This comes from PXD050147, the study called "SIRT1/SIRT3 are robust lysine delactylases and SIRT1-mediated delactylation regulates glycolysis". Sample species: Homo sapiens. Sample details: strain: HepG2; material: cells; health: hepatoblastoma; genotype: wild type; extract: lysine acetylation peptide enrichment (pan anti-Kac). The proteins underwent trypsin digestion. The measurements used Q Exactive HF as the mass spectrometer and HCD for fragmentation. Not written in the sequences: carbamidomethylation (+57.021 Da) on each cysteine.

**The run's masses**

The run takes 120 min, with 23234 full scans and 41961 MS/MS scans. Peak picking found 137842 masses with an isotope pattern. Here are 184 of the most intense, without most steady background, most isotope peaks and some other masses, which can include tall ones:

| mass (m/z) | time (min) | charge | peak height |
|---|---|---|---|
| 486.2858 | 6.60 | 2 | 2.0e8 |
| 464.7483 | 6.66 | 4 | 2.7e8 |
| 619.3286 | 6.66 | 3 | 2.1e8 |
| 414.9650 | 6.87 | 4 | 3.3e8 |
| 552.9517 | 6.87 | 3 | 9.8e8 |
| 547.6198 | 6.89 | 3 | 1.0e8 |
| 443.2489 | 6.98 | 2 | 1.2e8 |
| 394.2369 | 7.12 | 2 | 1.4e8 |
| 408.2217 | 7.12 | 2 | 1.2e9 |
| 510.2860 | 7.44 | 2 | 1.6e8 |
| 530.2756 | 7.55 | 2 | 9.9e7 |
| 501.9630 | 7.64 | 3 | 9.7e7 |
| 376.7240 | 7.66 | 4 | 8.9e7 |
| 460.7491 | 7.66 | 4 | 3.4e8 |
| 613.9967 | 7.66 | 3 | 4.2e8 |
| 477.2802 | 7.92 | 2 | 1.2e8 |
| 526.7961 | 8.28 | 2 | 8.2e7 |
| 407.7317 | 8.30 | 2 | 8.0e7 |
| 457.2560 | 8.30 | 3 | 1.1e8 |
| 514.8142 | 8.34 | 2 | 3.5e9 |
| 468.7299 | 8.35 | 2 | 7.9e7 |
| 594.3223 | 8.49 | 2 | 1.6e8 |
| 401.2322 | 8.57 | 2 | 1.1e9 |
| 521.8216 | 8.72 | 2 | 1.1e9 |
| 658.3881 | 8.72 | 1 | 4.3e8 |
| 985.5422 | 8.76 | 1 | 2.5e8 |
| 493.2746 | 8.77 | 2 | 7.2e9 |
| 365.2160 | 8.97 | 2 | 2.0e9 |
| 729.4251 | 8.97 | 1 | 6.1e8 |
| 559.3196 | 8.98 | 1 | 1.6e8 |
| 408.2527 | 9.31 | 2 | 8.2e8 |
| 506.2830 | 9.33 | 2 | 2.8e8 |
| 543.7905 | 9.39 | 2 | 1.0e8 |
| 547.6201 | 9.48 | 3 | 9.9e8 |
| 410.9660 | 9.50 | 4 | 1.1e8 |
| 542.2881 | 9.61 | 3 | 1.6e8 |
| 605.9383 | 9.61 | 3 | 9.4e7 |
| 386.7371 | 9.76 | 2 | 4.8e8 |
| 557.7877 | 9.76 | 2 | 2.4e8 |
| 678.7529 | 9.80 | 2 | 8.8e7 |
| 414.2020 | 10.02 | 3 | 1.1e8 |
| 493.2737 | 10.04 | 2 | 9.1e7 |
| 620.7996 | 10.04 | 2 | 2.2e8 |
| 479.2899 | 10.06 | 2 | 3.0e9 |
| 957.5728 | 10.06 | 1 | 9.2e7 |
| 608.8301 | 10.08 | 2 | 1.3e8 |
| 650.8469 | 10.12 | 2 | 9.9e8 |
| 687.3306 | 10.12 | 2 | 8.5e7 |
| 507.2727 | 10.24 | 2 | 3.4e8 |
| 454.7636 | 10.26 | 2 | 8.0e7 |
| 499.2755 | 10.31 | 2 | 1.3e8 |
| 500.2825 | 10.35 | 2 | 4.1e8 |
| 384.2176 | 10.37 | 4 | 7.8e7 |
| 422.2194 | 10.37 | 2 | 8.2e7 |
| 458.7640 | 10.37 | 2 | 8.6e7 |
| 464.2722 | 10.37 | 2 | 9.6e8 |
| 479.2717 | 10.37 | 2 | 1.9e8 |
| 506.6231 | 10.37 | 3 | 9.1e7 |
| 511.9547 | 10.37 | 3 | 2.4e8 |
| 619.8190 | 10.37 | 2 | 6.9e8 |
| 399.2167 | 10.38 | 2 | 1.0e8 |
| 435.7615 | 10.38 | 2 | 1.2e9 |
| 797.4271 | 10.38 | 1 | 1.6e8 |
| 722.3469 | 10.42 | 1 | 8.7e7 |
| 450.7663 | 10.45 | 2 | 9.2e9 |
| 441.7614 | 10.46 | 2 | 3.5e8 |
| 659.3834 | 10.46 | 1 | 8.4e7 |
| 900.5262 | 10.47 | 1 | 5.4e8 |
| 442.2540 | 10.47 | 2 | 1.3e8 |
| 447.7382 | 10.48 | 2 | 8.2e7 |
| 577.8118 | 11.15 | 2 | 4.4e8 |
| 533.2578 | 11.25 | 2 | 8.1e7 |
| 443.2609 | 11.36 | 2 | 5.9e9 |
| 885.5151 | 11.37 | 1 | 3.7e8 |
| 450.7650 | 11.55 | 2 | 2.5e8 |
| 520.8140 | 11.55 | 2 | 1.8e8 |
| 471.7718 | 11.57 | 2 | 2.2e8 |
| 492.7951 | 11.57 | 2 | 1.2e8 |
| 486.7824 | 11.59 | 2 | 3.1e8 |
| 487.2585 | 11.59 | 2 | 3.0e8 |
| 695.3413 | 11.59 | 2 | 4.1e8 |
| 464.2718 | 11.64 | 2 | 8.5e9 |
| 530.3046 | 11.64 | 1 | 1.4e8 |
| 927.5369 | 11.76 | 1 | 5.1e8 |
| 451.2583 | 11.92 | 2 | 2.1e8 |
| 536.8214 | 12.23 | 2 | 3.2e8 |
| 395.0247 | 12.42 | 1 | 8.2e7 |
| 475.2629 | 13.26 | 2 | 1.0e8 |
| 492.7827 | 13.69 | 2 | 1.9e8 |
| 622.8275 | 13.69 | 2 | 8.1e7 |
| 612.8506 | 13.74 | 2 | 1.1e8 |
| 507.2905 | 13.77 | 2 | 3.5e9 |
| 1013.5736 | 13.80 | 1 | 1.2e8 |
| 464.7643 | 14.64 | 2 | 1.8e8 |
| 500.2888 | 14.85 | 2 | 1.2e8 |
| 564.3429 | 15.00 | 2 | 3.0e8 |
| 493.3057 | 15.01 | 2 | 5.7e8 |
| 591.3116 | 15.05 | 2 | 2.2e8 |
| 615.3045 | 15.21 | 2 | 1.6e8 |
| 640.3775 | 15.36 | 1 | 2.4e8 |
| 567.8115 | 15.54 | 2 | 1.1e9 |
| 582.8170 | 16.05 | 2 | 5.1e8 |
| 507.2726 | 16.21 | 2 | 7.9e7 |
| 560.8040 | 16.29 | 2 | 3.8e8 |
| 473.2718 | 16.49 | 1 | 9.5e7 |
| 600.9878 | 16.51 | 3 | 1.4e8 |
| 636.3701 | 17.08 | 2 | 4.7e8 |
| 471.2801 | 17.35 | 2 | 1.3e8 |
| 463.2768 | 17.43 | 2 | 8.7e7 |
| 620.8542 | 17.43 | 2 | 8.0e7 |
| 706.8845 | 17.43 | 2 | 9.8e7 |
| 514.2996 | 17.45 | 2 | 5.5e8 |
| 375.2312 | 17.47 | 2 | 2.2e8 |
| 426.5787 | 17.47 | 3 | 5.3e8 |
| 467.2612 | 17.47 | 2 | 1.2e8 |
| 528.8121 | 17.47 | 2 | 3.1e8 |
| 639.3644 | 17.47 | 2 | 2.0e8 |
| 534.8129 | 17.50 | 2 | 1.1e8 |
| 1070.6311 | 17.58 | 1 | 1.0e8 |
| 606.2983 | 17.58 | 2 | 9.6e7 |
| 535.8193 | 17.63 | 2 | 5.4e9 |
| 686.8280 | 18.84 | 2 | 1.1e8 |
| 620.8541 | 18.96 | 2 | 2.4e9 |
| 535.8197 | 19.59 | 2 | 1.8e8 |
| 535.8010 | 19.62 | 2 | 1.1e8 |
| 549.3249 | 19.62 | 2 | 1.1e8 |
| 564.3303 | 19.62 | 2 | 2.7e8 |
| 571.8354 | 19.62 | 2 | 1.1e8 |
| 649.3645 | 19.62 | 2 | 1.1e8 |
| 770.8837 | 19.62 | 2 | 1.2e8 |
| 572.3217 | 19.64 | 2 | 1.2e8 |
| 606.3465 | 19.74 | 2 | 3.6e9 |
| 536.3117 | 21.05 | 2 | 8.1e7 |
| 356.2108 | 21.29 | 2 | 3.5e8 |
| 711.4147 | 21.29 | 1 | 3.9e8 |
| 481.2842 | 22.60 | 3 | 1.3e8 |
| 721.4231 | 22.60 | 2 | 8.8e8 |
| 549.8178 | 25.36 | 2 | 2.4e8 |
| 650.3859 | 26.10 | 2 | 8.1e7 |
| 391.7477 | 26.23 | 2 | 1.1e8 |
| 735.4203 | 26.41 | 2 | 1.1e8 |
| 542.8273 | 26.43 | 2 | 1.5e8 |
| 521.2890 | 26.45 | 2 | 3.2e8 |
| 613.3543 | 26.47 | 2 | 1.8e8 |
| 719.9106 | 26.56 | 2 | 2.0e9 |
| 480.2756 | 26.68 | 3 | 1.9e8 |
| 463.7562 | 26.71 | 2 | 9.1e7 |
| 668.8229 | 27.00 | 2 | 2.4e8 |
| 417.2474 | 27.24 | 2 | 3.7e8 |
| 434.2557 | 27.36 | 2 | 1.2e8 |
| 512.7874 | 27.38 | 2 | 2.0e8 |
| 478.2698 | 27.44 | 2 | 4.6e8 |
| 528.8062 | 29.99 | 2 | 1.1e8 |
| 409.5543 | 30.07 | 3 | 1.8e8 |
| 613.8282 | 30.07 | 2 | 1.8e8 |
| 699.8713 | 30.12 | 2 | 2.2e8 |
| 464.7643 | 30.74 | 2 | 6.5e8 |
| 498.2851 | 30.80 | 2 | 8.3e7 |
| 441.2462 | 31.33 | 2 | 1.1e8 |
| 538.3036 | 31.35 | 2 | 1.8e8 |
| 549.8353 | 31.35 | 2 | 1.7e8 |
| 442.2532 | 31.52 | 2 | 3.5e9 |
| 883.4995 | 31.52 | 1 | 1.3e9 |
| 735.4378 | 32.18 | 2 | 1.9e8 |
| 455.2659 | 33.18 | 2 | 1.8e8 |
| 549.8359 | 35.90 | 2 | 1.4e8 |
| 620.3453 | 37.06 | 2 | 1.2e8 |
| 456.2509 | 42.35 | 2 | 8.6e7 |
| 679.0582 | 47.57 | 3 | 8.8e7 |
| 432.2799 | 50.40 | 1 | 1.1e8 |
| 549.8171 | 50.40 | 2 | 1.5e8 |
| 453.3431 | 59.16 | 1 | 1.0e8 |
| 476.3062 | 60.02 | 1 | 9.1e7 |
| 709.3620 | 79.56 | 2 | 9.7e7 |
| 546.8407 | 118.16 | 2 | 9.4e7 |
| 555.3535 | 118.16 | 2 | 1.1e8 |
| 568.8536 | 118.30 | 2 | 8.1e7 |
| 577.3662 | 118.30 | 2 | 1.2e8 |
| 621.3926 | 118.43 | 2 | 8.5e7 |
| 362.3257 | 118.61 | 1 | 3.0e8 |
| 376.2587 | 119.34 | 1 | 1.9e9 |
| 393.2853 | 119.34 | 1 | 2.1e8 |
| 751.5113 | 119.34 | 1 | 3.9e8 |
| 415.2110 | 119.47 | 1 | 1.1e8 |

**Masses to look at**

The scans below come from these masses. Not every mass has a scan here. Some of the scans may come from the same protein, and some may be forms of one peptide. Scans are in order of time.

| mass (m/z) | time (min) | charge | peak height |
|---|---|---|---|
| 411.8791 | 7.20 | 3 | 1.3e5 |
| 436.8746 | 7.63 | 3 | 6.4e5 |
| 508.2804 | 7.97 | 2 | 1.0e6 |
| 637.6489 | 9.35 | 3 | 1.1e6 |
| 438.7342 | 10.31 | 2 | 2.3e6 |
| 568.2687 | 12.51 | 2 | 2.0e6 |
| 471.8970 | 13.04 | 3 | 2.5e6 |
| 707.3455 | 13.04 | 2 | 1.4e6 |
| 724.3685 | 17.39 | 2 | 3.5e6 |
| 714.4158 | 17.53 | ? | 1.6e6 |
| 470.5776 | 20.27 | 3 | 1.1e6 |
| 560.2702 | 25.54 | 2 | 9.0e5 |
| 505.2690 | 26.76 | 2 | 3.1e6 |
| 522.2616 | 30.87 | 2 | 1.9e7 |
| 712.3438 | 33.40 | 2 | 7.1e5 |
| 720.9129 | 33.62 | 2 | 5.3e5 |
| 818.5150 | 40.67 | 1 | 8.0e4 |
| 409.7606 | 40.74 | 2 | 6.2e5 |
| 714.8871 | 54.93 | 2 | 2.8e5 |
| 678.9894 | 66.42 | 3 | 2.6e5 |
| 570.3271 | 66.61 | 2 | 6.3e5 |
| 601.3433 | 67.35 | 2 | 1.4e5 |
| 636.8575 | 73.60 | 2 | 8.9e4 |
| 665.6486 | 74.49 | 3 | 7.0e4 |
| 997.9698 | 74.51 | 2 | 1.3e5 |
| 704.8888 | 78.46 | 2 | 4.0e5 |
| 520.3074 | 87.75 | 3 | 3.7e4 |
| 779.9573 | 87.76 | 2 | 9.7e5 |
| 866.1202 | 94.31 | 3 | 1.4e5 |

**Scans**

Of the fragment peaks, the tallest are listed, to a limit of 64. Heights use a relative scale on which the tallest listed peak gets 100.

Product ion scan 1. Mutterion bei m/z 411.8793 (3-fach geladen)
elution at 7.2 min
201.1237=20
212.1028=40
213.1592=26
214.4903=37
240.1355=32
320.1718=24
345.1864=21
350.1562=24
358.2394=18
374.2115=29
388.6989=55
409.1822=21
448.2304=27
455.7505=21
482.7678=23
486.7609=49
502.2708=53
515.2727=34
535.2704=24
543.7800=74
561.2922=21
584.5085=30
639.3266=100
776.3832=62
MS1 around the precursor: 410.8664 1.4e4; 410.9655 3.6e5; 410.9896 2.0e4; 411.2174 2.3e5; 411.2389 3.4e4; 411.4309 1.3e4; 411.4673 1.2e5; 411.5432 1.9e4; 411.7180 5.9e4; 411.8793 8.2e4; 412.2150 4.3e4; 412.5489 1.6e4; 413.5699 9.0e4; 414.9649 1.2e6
Best hit: FGGPVHHQAQR (99%)
Ions assigned: 212.1028 int. GGP, 320.1718 y5(2+), 374.2115 y3, 388.6989 y6(2+), 486.7609 y8(2+), 502.2708 y4, 515.2727 y9(2+), 535.2704 y10-17(2+), 543.7800 y10(2+), 639.3266 y5, 776.3832 y6

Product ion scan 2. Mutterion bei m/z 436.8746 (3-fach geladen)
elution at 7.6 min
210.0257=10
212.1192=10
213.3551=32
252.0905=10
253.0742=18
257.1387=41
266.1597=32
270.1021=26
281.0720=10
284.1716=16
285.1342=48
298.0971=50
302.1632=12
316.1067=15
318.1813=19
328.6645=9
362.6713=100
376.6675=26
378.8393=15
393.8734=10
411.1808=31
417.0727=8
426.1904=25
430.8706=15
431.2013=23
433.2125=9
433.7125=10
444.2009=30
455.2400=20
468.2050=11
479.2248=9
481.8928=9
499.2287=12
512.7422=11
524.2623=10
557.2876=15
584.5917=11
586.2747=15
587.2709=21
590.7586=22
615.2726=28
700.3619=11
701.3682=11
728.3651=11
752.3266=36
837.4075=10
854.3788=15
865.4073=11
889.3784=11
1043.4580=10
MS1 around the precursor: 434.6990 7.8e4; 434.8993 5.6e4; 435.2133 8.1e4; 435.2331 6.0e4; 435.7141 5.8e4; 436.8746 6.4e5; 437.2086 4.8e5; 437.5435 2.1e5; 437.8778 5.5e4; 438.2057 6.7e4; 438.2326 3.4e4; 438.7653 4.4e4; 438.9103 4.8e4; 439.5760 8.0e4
Best hit: HFK(ac)CHICHK (99%)
Ions assigned: 257.1387 a2, 266.1597 y2-18, 284.1716 y2, 285.1342 b2, 376.6675 b5(2+), 411.1808 int. CHI, 426.1904 y3-18, 430.8706 precursor-18(3+), 431.2013 precursor-17(3+), 433.2125 b6(2+), 433.7125 b6(2+) M+1, 444.2009 y3, 455.2400 b3, 468.2050 int. K(ac)CH, 512.7422 y7(2+), 557.2876 y4, 586.2747 y8(2+), 587.2709 a4, 615.2726 b4, 752.3266 b5, 854.3788 y6, 865.4073 b6

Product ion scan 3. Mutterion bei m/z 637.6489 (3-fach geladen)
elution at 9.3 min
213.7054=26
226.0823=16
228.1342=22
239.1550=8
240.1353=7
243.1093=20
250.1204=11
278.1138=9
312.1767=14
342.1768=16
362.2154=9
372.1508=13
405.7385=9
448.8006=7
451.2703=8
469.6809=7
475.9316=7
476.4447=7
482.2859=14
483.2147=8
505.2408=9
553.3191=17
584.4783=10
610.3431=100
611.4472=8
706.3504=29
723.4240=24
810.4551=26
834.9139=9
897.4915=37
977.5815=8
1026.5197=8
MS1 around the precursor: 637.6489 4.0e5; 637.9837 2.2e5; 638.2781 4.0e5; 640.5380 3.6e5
Best hit: NQEKPSNSESSLGAK(ac)HR (99%)
Ions assigned: 226.0823 b2-17, 243.1093 b2, 312.1767 y2, 362.2154 y6(2+), 372.1508 b3, 405.7385 y7(2+), 482.2859 y3, 483.2147 b4-17, 553.3191 y4, 610.3431 y5, 706.3504 y13(2+), 723.4240 y6, 810.4551 y7, 834.9139 y15(2+), 897.4915 y8, 1026.5197 y9

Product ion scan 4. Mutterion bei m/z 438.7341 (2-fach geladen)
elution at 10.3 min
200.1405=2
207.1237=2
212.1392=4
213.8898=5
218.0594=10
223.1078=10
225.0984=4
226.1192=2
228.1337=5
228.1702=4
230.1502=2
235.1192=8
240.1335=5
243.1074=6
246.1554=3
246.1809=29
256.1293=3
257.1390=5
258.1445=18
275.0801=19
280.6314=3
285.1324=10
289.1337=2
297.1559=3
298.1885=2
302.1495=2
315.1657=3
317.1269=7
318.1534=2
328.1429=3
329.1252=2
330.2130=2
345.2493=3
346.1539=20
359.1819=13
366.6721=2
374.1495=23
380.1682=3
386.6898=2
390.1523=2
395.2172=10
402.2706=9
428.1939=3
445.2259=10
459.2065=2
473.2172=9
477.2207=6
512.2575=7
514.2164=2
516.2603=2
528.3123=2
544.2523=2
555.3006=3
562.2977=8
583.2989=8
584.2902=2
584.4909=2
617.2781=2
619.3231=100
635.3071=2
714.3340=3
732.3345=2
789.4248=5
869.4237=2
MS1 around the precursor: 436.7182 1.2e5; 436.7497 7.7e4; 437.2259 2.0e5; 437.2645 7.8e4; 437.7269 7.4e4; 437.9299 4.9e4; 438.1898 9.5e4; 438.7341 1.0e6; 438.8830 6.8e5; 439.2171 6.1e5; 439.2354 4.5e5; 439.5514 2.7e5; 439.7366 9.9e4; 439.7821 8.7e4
Best hit: SK(ac)GCGVVK (99%)
Ions assigned: 200.1405 int. K(ac)G-28, 218.0594 int. GC, 228.1337 int. K(ac)G, 228.1702 y2-18, 230.1502 a2, 240.1335 b2-18, 246.1809 y2, 258.1445 b2, 275.0801 int. GCG, 297.1559 b3-18, 315.1657 b3, 317.1269 int. CGV, 345.2493 y3, 374.1495 int. GCGV, 395.2172 y7(2+), 402.2706 y4, 562.2977 y5, 619.3231 y6, 789.4248 y7

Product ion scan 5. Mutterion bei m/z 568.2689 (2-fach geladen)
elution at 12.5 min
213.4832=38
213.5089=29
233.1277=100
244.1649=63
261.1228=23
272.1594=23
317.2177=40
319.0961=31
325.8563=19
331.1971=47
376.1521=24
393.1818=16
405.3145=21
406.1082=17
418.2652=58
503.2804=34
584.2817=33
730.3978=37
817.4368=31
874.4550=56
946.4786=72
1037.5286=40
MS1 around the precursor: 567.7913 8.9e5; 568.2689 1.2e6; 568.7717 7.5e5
Best hit: (ac)-M(ox)ESGK(ac)TASPK (99%)
Ions assigned: 244.1649 y2, 319.0961 b2, 331.1971 y3, 503.2804 y5, 730.3978 y7, 817.4368 y8, 946.4786 y9

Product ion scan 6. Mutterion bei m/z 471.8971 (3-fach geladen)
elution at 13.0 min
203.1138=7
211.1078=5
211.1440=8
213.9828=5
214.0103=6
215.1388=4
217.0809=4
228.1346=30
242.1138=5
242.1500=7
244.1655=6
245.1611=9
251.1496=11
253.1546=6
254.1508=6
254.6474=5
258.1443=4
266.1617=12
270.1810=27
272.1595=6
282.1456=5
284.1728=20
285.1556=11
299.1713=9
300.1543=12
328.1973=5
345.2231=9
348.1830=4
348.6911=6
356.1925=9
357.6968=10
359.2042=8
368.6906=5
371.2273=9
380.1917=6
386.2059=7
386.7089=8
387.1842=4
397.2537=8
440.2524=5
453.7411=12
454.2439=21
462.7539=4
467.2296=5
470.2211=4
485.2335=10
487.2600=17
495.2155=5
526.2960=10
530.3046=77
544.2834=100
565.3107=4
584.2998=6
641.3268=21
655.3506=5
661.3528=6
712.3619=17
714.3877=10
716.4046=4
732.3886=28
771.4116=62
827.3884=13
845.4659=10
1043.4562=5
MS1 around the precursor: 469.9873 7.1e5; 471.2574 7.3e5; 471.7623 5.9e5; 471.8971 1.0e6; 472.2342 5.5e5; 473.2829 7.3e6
Best hit: VK(ac)TSEDADELHK (85%); (ac)-VKTSEDADELHK (5%)
Ions assigned (top candidate): 253.1546 b2-17, 254.6474 y4-18(2+), 266.1617 y2-18, 270.1810 b2, 284.1728 y2, 371.2273 b3, 380.1917 int. ELH, 387.1842 b7(2+), 397.2537 y3, 440.2524 b4-18, 495.2155 int. DELH, 526.2960 y4, 641.3268 y5, 712.3619 y6, 827.3884 y7, 1043.4562 y9

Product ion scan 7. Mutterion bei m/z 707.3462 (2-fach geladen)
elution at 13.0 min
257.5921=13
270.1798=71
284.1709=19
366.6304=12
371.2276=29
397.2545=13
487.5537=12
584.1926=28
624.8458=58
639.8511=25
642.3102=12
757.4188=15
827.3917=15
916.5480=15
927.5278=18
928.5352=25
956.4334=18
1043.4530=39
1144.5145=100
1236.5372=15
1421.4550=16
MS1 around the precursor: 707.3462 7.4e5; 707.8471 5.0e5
The same neutral mass as scan 6, at another charge and at about the same time. The peaks in common include scan 6's b2, b3, y2, y3, y7 and y9.
Best hit: VK(ac)TSEDADELHK (98%)
Ions assigned: 270.1798 b2, 284.1709 y2, 371.2276 b3, 397.2545 y3, 827.3917 y7, 956.4334 y8, 1043.4530 y9, 1144.5145 y10

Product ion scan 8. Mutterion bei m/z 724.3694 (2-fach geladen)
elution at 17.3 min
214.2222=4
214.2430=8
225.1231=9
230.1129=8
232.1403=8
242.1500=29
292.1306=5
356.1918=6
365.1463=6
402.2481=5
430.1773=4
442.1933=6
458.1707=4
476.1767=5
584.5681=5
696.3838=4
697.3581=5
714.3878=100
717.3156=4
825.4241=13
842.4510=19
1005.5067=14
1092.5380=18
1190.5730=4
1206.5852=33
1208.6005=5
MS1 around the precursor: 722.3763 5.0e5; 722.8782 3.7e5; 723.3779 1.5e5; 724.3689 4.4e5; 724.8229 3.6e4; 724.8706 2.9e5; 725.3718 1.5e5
Best hit: LQNSYQPTNK(ac)GR (99%)
Ions assigned: 225.1231 b2-17, 232.1403 y2, 242.1500 b2, 292.1306 int. YQ, 356.1918 b3, 365.1463 int. NSY, 402.2481 y3, 696.3838 y6-18, 697.3581 y6-17, 714.3878 y6, 717.3156 b6-17, 825.4241 y7-17, 842.4510 y7, 1005.5067 y8, 1092.5380 y9, 1206.5852 y10

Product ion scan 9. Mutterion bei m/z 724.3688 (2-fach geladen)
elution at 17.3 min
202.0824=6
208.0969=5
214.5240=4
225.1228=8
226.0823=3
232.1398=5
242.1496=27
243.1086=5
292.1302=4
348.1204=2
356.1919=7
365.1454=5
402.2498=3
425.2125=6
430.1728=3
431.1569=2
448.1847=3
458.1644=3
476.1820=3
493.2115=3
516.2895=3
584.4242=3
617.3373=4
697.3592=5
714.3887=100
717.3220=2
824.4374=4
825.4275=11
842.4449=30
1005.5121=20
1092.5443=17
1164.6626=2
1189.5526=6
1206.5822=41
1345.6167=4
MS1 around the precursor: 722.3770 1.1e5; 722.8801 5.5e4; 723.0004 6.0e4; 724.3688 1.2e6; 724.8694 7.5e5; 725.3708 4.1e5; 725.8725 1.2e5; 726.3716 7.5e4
The same precursor as scan 8 and at about the same time. Shared peaks include scan 8's b3, y2, y3, y6, y7, y8, y9 and y10.
Best hit: LQNSYQPTNK(ac)GR (99%)
Ions assigned: 202.0824 int. NS, 225.1228 b2-17, 232.1398 y2, 242.1496 b2, 243.1086 int. QN, 292.1302 int. YQ, 356.1919 b3, 365.1454 int. NSY, 402.2498 y3, 425.2125 b4-18, 516.2895 y4, 617.3373 y5, 697.3592 y6-17, 714.3887 y6, 717.3220 b6-17, 824.4374 y7-18, 825.4275 y7-17, 842.4449 y7, 1005.5121 y8, 1092.5443 y9, 1189.5526 y10-17, 1206.5822 y10

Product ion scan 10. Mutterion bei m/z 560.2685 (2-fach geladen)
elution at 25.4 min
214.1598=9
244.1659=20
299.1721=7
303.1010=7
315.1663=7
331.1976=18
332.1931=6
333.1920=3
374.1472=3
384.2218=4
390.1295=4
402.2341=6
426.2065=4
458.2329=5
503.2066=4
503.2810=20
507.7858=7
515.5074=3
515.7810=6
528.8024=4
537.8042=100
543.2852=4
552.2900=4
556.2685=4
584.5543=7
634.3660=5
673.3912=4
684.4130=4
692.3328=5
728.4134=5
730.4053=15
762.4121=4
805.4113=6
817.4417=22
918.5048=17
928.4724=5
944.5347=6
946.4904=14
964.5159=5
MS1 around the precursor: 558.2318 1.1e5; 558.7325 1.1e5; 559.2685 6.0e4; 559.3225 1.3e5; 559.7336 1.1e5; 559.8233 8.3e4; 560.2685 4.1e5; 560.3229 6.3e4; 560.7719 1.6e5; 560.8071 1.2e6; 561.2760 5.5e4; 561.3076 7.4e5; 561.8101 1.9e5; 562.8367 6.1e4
Compared with scan 5, this peptide measures about 16.00 Da lighter. Shared peaks include that scan's y2, y3, y5, y7, y8 and y9. Shifted by that mass: that scan's b2 to 303.1010.
Best hit: (ac)-MESGK(ac)TASPK (90%)
Ions assigned: 244.1659 y2, 303.1010 b2, 315.1663 int. SGK(ac), 331.1976 y3, 384.2218 y4-18, 390.1295 b3, 402.2341 y4, 503.2810 y5, 673.3912 y6, 730.4053 y7, 817.4417 y8, 928.4724 y9-18, 946.4904 y9

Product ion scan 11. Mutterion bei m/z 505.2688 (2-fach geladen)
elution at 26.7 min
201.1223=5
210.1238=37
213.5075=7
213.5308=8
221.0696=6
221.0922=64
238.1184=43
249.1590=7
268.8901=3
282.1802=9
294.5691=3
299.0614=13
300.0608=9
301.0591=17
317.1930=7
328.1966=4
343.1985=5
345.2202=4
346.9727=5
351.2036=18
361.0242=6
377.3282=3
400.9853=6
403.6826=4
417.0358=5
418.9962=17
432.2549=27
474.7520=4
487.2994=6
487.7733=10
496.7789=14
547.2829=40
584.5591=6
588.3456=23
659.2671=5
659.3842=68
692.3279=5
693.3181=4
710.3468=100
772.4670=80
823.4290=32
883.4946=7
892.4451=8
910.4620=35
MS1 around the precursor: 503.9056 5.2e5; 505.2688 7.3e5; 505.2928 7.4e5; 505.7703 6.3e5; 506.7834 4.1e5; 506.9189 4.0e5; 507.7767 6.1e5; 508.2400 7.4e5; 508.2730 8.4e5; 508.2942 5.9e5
Best hit: VSIYDSK(ac)R (99%)
Ions assigned: 282.1802 b3-18, 328.1966 y2-17, 345.2202 y2, 432.2549 y3, 547.2829 y4, 693.3181 y5-17, 710.3468 y5, 823.4290 y6, 892.4451 y7-18, 910.4620 y7

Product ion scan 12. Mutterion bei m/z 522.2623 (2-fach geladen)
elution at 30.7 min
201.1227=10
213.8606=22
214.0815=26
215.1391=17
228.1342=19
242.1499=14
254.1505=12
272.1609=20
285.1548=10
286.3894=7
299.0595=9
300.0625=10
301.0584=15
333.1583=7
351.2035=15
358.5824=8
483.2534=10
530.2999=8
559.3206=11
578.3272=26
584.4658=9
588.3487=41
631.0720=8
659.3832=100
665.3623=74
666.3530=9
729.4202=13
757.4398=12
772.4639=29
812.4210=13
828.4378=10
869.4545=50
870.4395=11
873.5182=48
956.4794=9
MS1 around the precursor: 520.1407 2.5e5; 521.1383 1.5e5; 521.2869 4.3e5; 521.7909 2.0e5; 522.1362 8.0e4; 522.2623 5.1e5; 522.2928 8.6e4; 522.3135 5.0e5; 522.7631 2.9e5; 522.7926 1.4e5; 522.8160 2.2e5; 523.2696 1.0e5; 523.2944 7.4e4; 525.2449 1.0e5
Best hit: SSGFSGK(ac)GFK (98%)
Ions assigned: 214.0815 b3-18, 285.1548 int. GK(ac)G, 351.2035 y3, 578.3272 y5, 665.3623 y6, 812.4210 y7, 869.4545 y8, 956.4794 y9

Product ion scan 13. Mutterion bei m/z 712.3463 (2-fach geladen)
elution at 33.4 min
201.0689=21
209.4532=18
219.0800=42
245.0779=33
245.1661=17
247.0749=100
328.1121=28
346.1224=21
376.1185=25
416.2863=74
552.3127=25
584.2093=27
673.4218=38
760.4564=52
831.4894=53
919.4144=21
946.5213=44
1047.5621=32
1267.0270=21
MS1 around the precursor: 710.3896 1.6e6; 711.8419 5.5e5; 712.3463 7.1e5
Best hit: MDETDASSAVK(ac)VK selected as M+1 (95%)
Ions assigned: 219.0800 a2, 245.0779 int. DE, 247.0749 b2, 328.1121 int. DET-18, 346.1224 int. DET, 376.1185 b3, 416.2863 y3, 673.4218 y6, 760.4564 y7, 831.4894 y8, 946.5213 y9, 1047.5621 y10

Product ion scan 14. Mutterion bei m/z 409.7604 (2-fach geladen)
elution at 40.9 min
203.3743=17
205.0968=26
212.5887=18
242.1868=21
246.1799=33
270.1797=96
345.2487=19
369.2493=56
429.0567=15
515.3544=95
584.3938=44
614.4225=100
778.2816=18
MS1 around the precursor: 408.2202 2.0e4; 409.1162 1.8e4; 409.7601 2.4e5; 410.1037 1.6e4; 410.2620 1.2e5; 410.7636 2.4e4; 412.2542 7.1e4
Best hit: GFVK(ac)VVK (99%)
Ions assigned: 205.0968 b2, 242.1868 int. VK(ac)-28, 246.1799 y2, 270.1797 int. VK(ac), 345.2487 y3, 369.2493 int. VK(ac)V, 515.3544 y4, 614.4225 y5

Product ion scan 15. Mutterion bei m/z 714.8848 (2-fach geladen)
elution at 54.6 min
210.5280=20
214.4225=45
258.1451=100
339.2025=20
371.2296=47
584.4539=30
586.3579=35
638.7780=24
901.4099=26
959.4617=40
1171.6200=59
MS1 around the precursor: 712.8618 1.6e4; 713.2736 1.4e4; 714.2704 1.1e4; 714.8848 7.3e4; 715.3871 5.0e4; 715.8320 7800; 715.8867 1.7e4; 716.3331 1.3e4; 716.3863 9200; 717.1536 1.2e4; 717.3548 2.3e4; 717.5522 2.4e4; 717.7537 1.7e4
Best hit: SK(ac)LVDEEPQLTK (90%)
Ions assigned: 258.1451 b2, 339.2025 int. PQL, 371.2296 b3, 586.3579 y5, 959.4617 y8, 1171.6200 y10

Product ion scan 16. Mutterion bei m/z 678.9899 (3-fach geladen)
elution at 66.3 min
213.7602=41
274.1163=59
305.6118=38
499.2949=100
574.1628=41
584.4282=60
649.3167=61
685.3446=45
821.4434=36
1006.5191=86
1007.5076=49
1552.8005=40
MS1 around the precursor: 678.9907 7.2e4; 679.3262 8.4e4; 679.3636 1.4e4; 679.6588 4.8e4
Best hit: GNFGGSFAGSFGGAGGHAPGVAR (60%); anything else (40%)
Ions assigned: 499.2949 y5, 649.3167 y15(2+), 821.4434 y9, 1006.5191 y12

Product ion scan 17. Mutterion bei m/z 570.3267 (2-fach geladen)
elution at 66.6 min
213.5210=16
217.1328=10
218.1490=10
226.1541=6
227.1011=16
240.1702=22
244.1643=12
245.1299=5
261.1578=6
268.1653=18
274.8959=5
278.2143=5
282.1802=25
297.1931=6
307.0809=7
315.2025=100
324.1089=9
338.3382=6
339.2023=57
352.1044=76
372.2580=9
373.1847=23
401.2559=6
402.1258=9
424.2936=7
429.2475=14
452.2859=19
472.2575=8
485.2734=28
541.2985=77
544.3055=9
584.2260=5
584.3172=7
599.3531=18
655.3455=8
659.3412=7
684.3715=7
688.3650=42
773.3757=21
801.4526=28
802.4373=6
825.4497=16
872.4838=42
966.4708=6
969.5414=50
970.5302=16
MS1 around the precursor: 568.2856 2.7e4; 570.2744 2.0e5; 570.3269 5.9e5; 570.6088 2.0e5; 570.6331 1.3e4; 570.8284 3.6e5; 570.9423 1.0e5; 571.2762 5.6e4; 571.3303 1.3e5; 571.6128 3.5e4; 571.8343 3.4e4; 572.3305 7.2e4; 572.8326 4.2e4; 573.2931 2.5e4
Best hit: K(ac)PALFPEPAK (98%)
Ions assigned: 217.1328 int. FP-28, 218.1490 y2, 227.1011 int. PE, 240.1702 a2, 245.1299 int. FP, 261.1578 int. LF, 268.1653 b2, 282.1802 int. PAL, 297.1931 y3-18, 315.2025 y3, 339.2023 b3, 424.2936 a4, 429.2475 int. PALF, 452.2859 b4, 485.2734 y9(2+), 541.2985 y5, 599.3531 b5, 655.3455 int. PALFPE, 688.3650 y6, 801.4526 y7, 825.4497 b7, 872.4838 y8, 969.5414 y9

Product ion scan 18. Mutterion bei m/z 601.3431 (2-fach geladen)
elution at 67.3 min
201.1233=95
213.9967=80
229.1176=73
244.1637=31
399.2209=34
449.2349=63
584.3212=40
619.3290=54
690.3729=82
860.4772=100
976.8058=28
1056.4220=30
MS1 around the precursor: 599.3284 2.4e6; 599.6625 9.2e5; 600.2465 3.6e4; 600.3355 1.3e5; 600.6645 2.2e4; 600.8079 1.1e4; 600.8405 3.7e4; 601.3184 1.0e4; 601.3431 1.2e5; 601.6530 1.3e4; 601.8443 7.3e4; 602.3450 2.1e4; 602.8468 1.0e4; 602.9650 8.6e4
Best hit: DLIGIAK(ac)TGSGK (99%)
Ions assigned: 201.1233 a2, 229.1176 b2, 399.2209 b4, 449.2349 y5, 619.3290 y6, 690.3729 y7, 860.4772 y9

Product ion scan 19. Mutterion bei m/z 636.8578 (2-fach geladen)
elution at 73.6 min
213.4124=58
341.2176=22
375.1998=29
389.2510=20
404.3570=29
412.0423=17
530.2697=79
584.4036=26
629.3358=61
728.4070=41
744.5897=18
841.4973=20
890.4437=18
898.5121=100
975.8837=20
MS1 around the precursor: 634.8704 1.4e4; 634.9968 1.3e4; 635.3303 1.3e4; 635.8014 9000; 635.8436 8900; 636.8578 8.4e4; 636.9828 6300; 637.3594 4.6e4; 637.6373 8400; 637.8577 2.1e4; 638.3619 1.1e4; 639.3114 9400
Best hit: GFK(ac)GLVVPSGGGR (85%); anything else (15%)
Ions assigned: 341.2176 int. K(ac)GL, 375.1998 b3, 530.2697 y6, 629.3358 y7, 728.4070 y8, 841.4973 y9, 898.5121 y10

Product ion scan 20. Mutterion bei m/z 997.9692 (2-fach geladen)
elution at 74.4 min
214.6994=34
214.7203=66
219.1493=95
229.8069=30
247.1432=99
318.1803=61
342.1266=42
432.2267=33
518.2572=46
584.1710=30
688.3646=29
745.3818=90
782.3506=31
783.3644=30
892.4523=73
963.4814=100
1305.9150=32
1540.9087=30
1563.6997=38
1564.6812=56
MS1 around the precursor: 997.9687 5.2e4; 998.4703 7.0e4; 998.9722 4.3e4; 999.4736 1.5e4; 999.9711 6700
Best hit: VFANPEDCVAFGK(ac)GENAK (90%)
Ions assigned: 219.1493 a2, 247.1432 b2, 318.1803 b3, 342.1266 int. PED, 432.2267 b4, 518.2572 y5, 688.3646 y6, 745.3818 y7, 782.3506 y14(2+), 892.4523 y8, 963.4814 y9, 1563.6997 y14

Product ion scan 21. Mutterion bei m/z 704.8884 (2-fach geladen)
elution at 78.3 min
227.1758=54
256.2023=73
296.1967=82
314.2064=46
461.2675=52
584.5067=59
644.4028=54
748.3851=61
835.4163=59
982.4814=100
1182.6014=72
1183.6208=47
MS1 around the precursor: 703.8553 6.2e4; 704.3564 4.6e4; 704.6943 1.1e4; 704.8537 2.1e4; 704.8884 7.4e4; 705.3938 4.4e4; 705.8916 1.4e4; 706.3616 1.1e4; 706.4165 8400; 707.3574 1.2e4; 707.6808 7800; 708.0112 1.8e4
Best hit: IISIFSGTEK(ac)GSK (98%)
Ions assigned: 227.1758 b2, 296.1967 b3-18, 314.2064 b3, 461.2675 y4, 748.3851 y7, 835.4163 y8, 982.4814 y9, 1182.6014 y11

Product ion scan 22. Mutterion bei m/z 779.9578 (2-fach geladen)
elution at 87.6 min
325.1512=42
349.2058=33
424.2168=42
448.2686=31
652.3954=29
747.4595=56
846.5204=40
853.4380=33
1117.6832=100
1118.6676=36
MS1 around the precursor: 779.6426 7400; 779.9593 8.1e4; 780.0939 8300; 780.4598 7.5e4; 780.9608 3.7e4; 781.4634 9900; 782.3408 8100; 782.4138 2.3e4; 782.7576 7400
Best hit: SGPTVTK(ac)VVTVVTTK (90%)
Ions assigned: 325.1512 b4-18, 349.2058 y3, 424.2168 b5-18, 448.2686 y4, 747.4595 y7, 846.5204 y8, 1117.6832 y10

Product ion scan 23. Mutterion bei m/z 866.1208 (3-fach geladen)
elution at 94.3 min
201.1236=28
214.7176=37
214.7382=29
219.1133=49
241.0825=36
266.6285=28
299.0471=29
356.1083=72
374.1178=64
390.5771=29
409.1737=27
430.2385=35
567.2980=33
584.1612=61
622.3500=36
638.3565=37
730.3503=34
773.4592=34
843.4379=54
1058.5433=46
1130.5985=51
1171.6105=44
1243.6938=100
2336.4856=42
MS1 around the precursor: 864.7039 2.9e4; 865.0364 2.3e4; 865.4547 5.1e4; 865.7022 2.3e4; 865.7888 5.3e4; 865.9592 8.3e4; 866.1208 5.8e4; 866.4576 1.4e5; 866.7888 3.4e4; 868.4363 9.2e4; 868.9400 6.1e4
Best hit: FAANPNQNK(ac)NVALLSQLYHSPAR selected as M+1 (85%); anything else (15%)
Ions assigned: 219.1133 b2, 430.2385 y4, 567.2980 y5, 730.3503 y6, 843.4379 y7, 1058.5433 y9, 1171.6105 y10

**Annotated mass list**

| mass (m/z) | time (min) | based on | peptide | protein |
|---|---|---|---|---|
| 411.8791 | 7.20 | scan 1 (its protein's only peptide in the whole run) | FGGPVHHQAQR | ELAVL1 (rests on one peptide) |
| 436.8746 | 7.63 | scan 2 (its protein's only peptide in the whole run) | HFK(ac)CHICHK | ZNF207 (rests on one peptide) |
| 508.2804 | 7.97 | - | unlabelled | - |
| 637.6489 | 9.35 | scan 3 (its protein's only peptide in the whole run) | NQEKPSNSESSLGAK(ac)HR | NSRP1 (rests on one peptide) |
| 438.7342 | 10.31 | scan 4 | SK(ac)GCGVVK | HNRNPM |
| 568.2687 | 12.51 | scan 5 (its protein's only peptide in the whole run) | (ac)-M(ox)ESGK(ac)TASPK | TAF9 (rests on one peptide) |
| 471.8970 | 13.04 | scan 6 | VK(ac)TSEDADELHK (site uncertain) | NUP50 |
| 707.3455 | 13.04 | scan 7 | VK(ac)TSEDADELHK | NUP50 |
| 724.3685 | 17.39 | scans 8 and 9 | LQNSYQPTNK(ac)GR | DDX46 |
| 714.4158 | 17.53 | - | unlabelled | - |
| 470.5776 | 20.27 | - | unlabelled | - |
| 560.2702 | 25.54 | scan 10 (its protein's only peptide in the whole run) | (ac)-MESGK(ac)TASPK | TAF9 (rests on one peptide) |
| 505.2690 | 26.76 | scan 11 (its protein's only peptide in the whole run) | VSIYDSK(ac)R | ADAR (rests on one peptide) |
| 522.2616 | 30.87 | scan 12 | SSGFSGK(ac)GFK | DDX46 |
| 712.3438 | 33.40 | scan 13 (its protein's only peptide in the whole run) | MDETDASSAVK(ac)VK selected as M+1 | TARDBP (rests on one peptide) |
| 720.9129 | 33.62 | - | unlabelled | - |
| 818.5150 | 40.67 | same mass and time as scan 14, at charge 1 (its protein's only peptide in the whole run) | GFVK(ac)VVK | RPL5 (rests on one peptide) |
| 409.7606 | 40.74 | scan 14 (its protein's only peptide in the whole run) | GFVK(ac)VVK | RPL5 (rests on one peptide) |
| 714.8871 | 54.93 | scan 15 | SK(ac)LVDEEPQLTK | ABCF2 |
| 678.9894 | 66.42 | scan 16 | GNFGGSFAGSFGGAGGHAPGVAR (uncertain) | HNRNPM, if the peptide is right |
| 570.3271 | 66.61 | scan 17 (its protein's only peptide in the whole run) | K(ac)PALFPEPAK | CHAMP1 (rests on one peptide) |
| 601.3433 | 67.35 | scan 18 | DLIGIAK(ac)TGSGK | DDX46 |
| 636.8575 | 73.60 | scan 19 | GFK(ac)GLVVPSGGGR | NUP50 |
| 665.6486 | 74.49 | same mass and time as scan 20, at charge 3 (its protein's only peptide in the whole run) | VFANPEDCVAFGK(ac)GENAK | MGST1 (rests on one peptide) |
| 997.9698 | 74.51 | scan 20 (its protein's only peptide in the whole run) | VFANPEDCVAFGK(ac)GENAK | MGST1 (rests on one peptide) |
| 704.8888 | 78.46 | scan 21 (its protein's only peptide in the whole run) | IISIFSGTEK(ac)GSK | PAK2 (rests on one peptide) |
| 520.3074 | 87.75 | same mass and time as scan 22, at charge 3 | SGPTVTK(ac)VVTVVTTK | DDX46 |
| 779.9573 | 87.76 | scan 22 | SGPTVTK(ac)VVTVVTTK | DDX46 |
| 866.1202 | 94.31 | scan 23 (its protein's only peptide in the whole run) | FAANPNQNK(ac)NVALLSQLYHSPAR selected as M+1 | ELAVL1 (rests on one peptide) |

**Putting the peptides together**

- Scans 1 and 23: 2 peptides of ELAV-like protein 1 (ELAVL1, Q15717). These scans cover residues 183-205 and 207-217 of its 326 residues.
- Scans 6, 7 and 19: 2 peptides of Nuclear pore complex protein Nup50 (NUP50, Q9UKX7). These scans cover residues 60-72 and 449-460 of its 468 residues.
- Scans 8, 9, 12, 18 and 22: 4 peptides of Probable ATP-dependent RNA helicase DDX46 (DDX46, Q7L014). These scans cover residues 257-271, 411-422, 770-779 and 1016-1027 of its 1031 residues.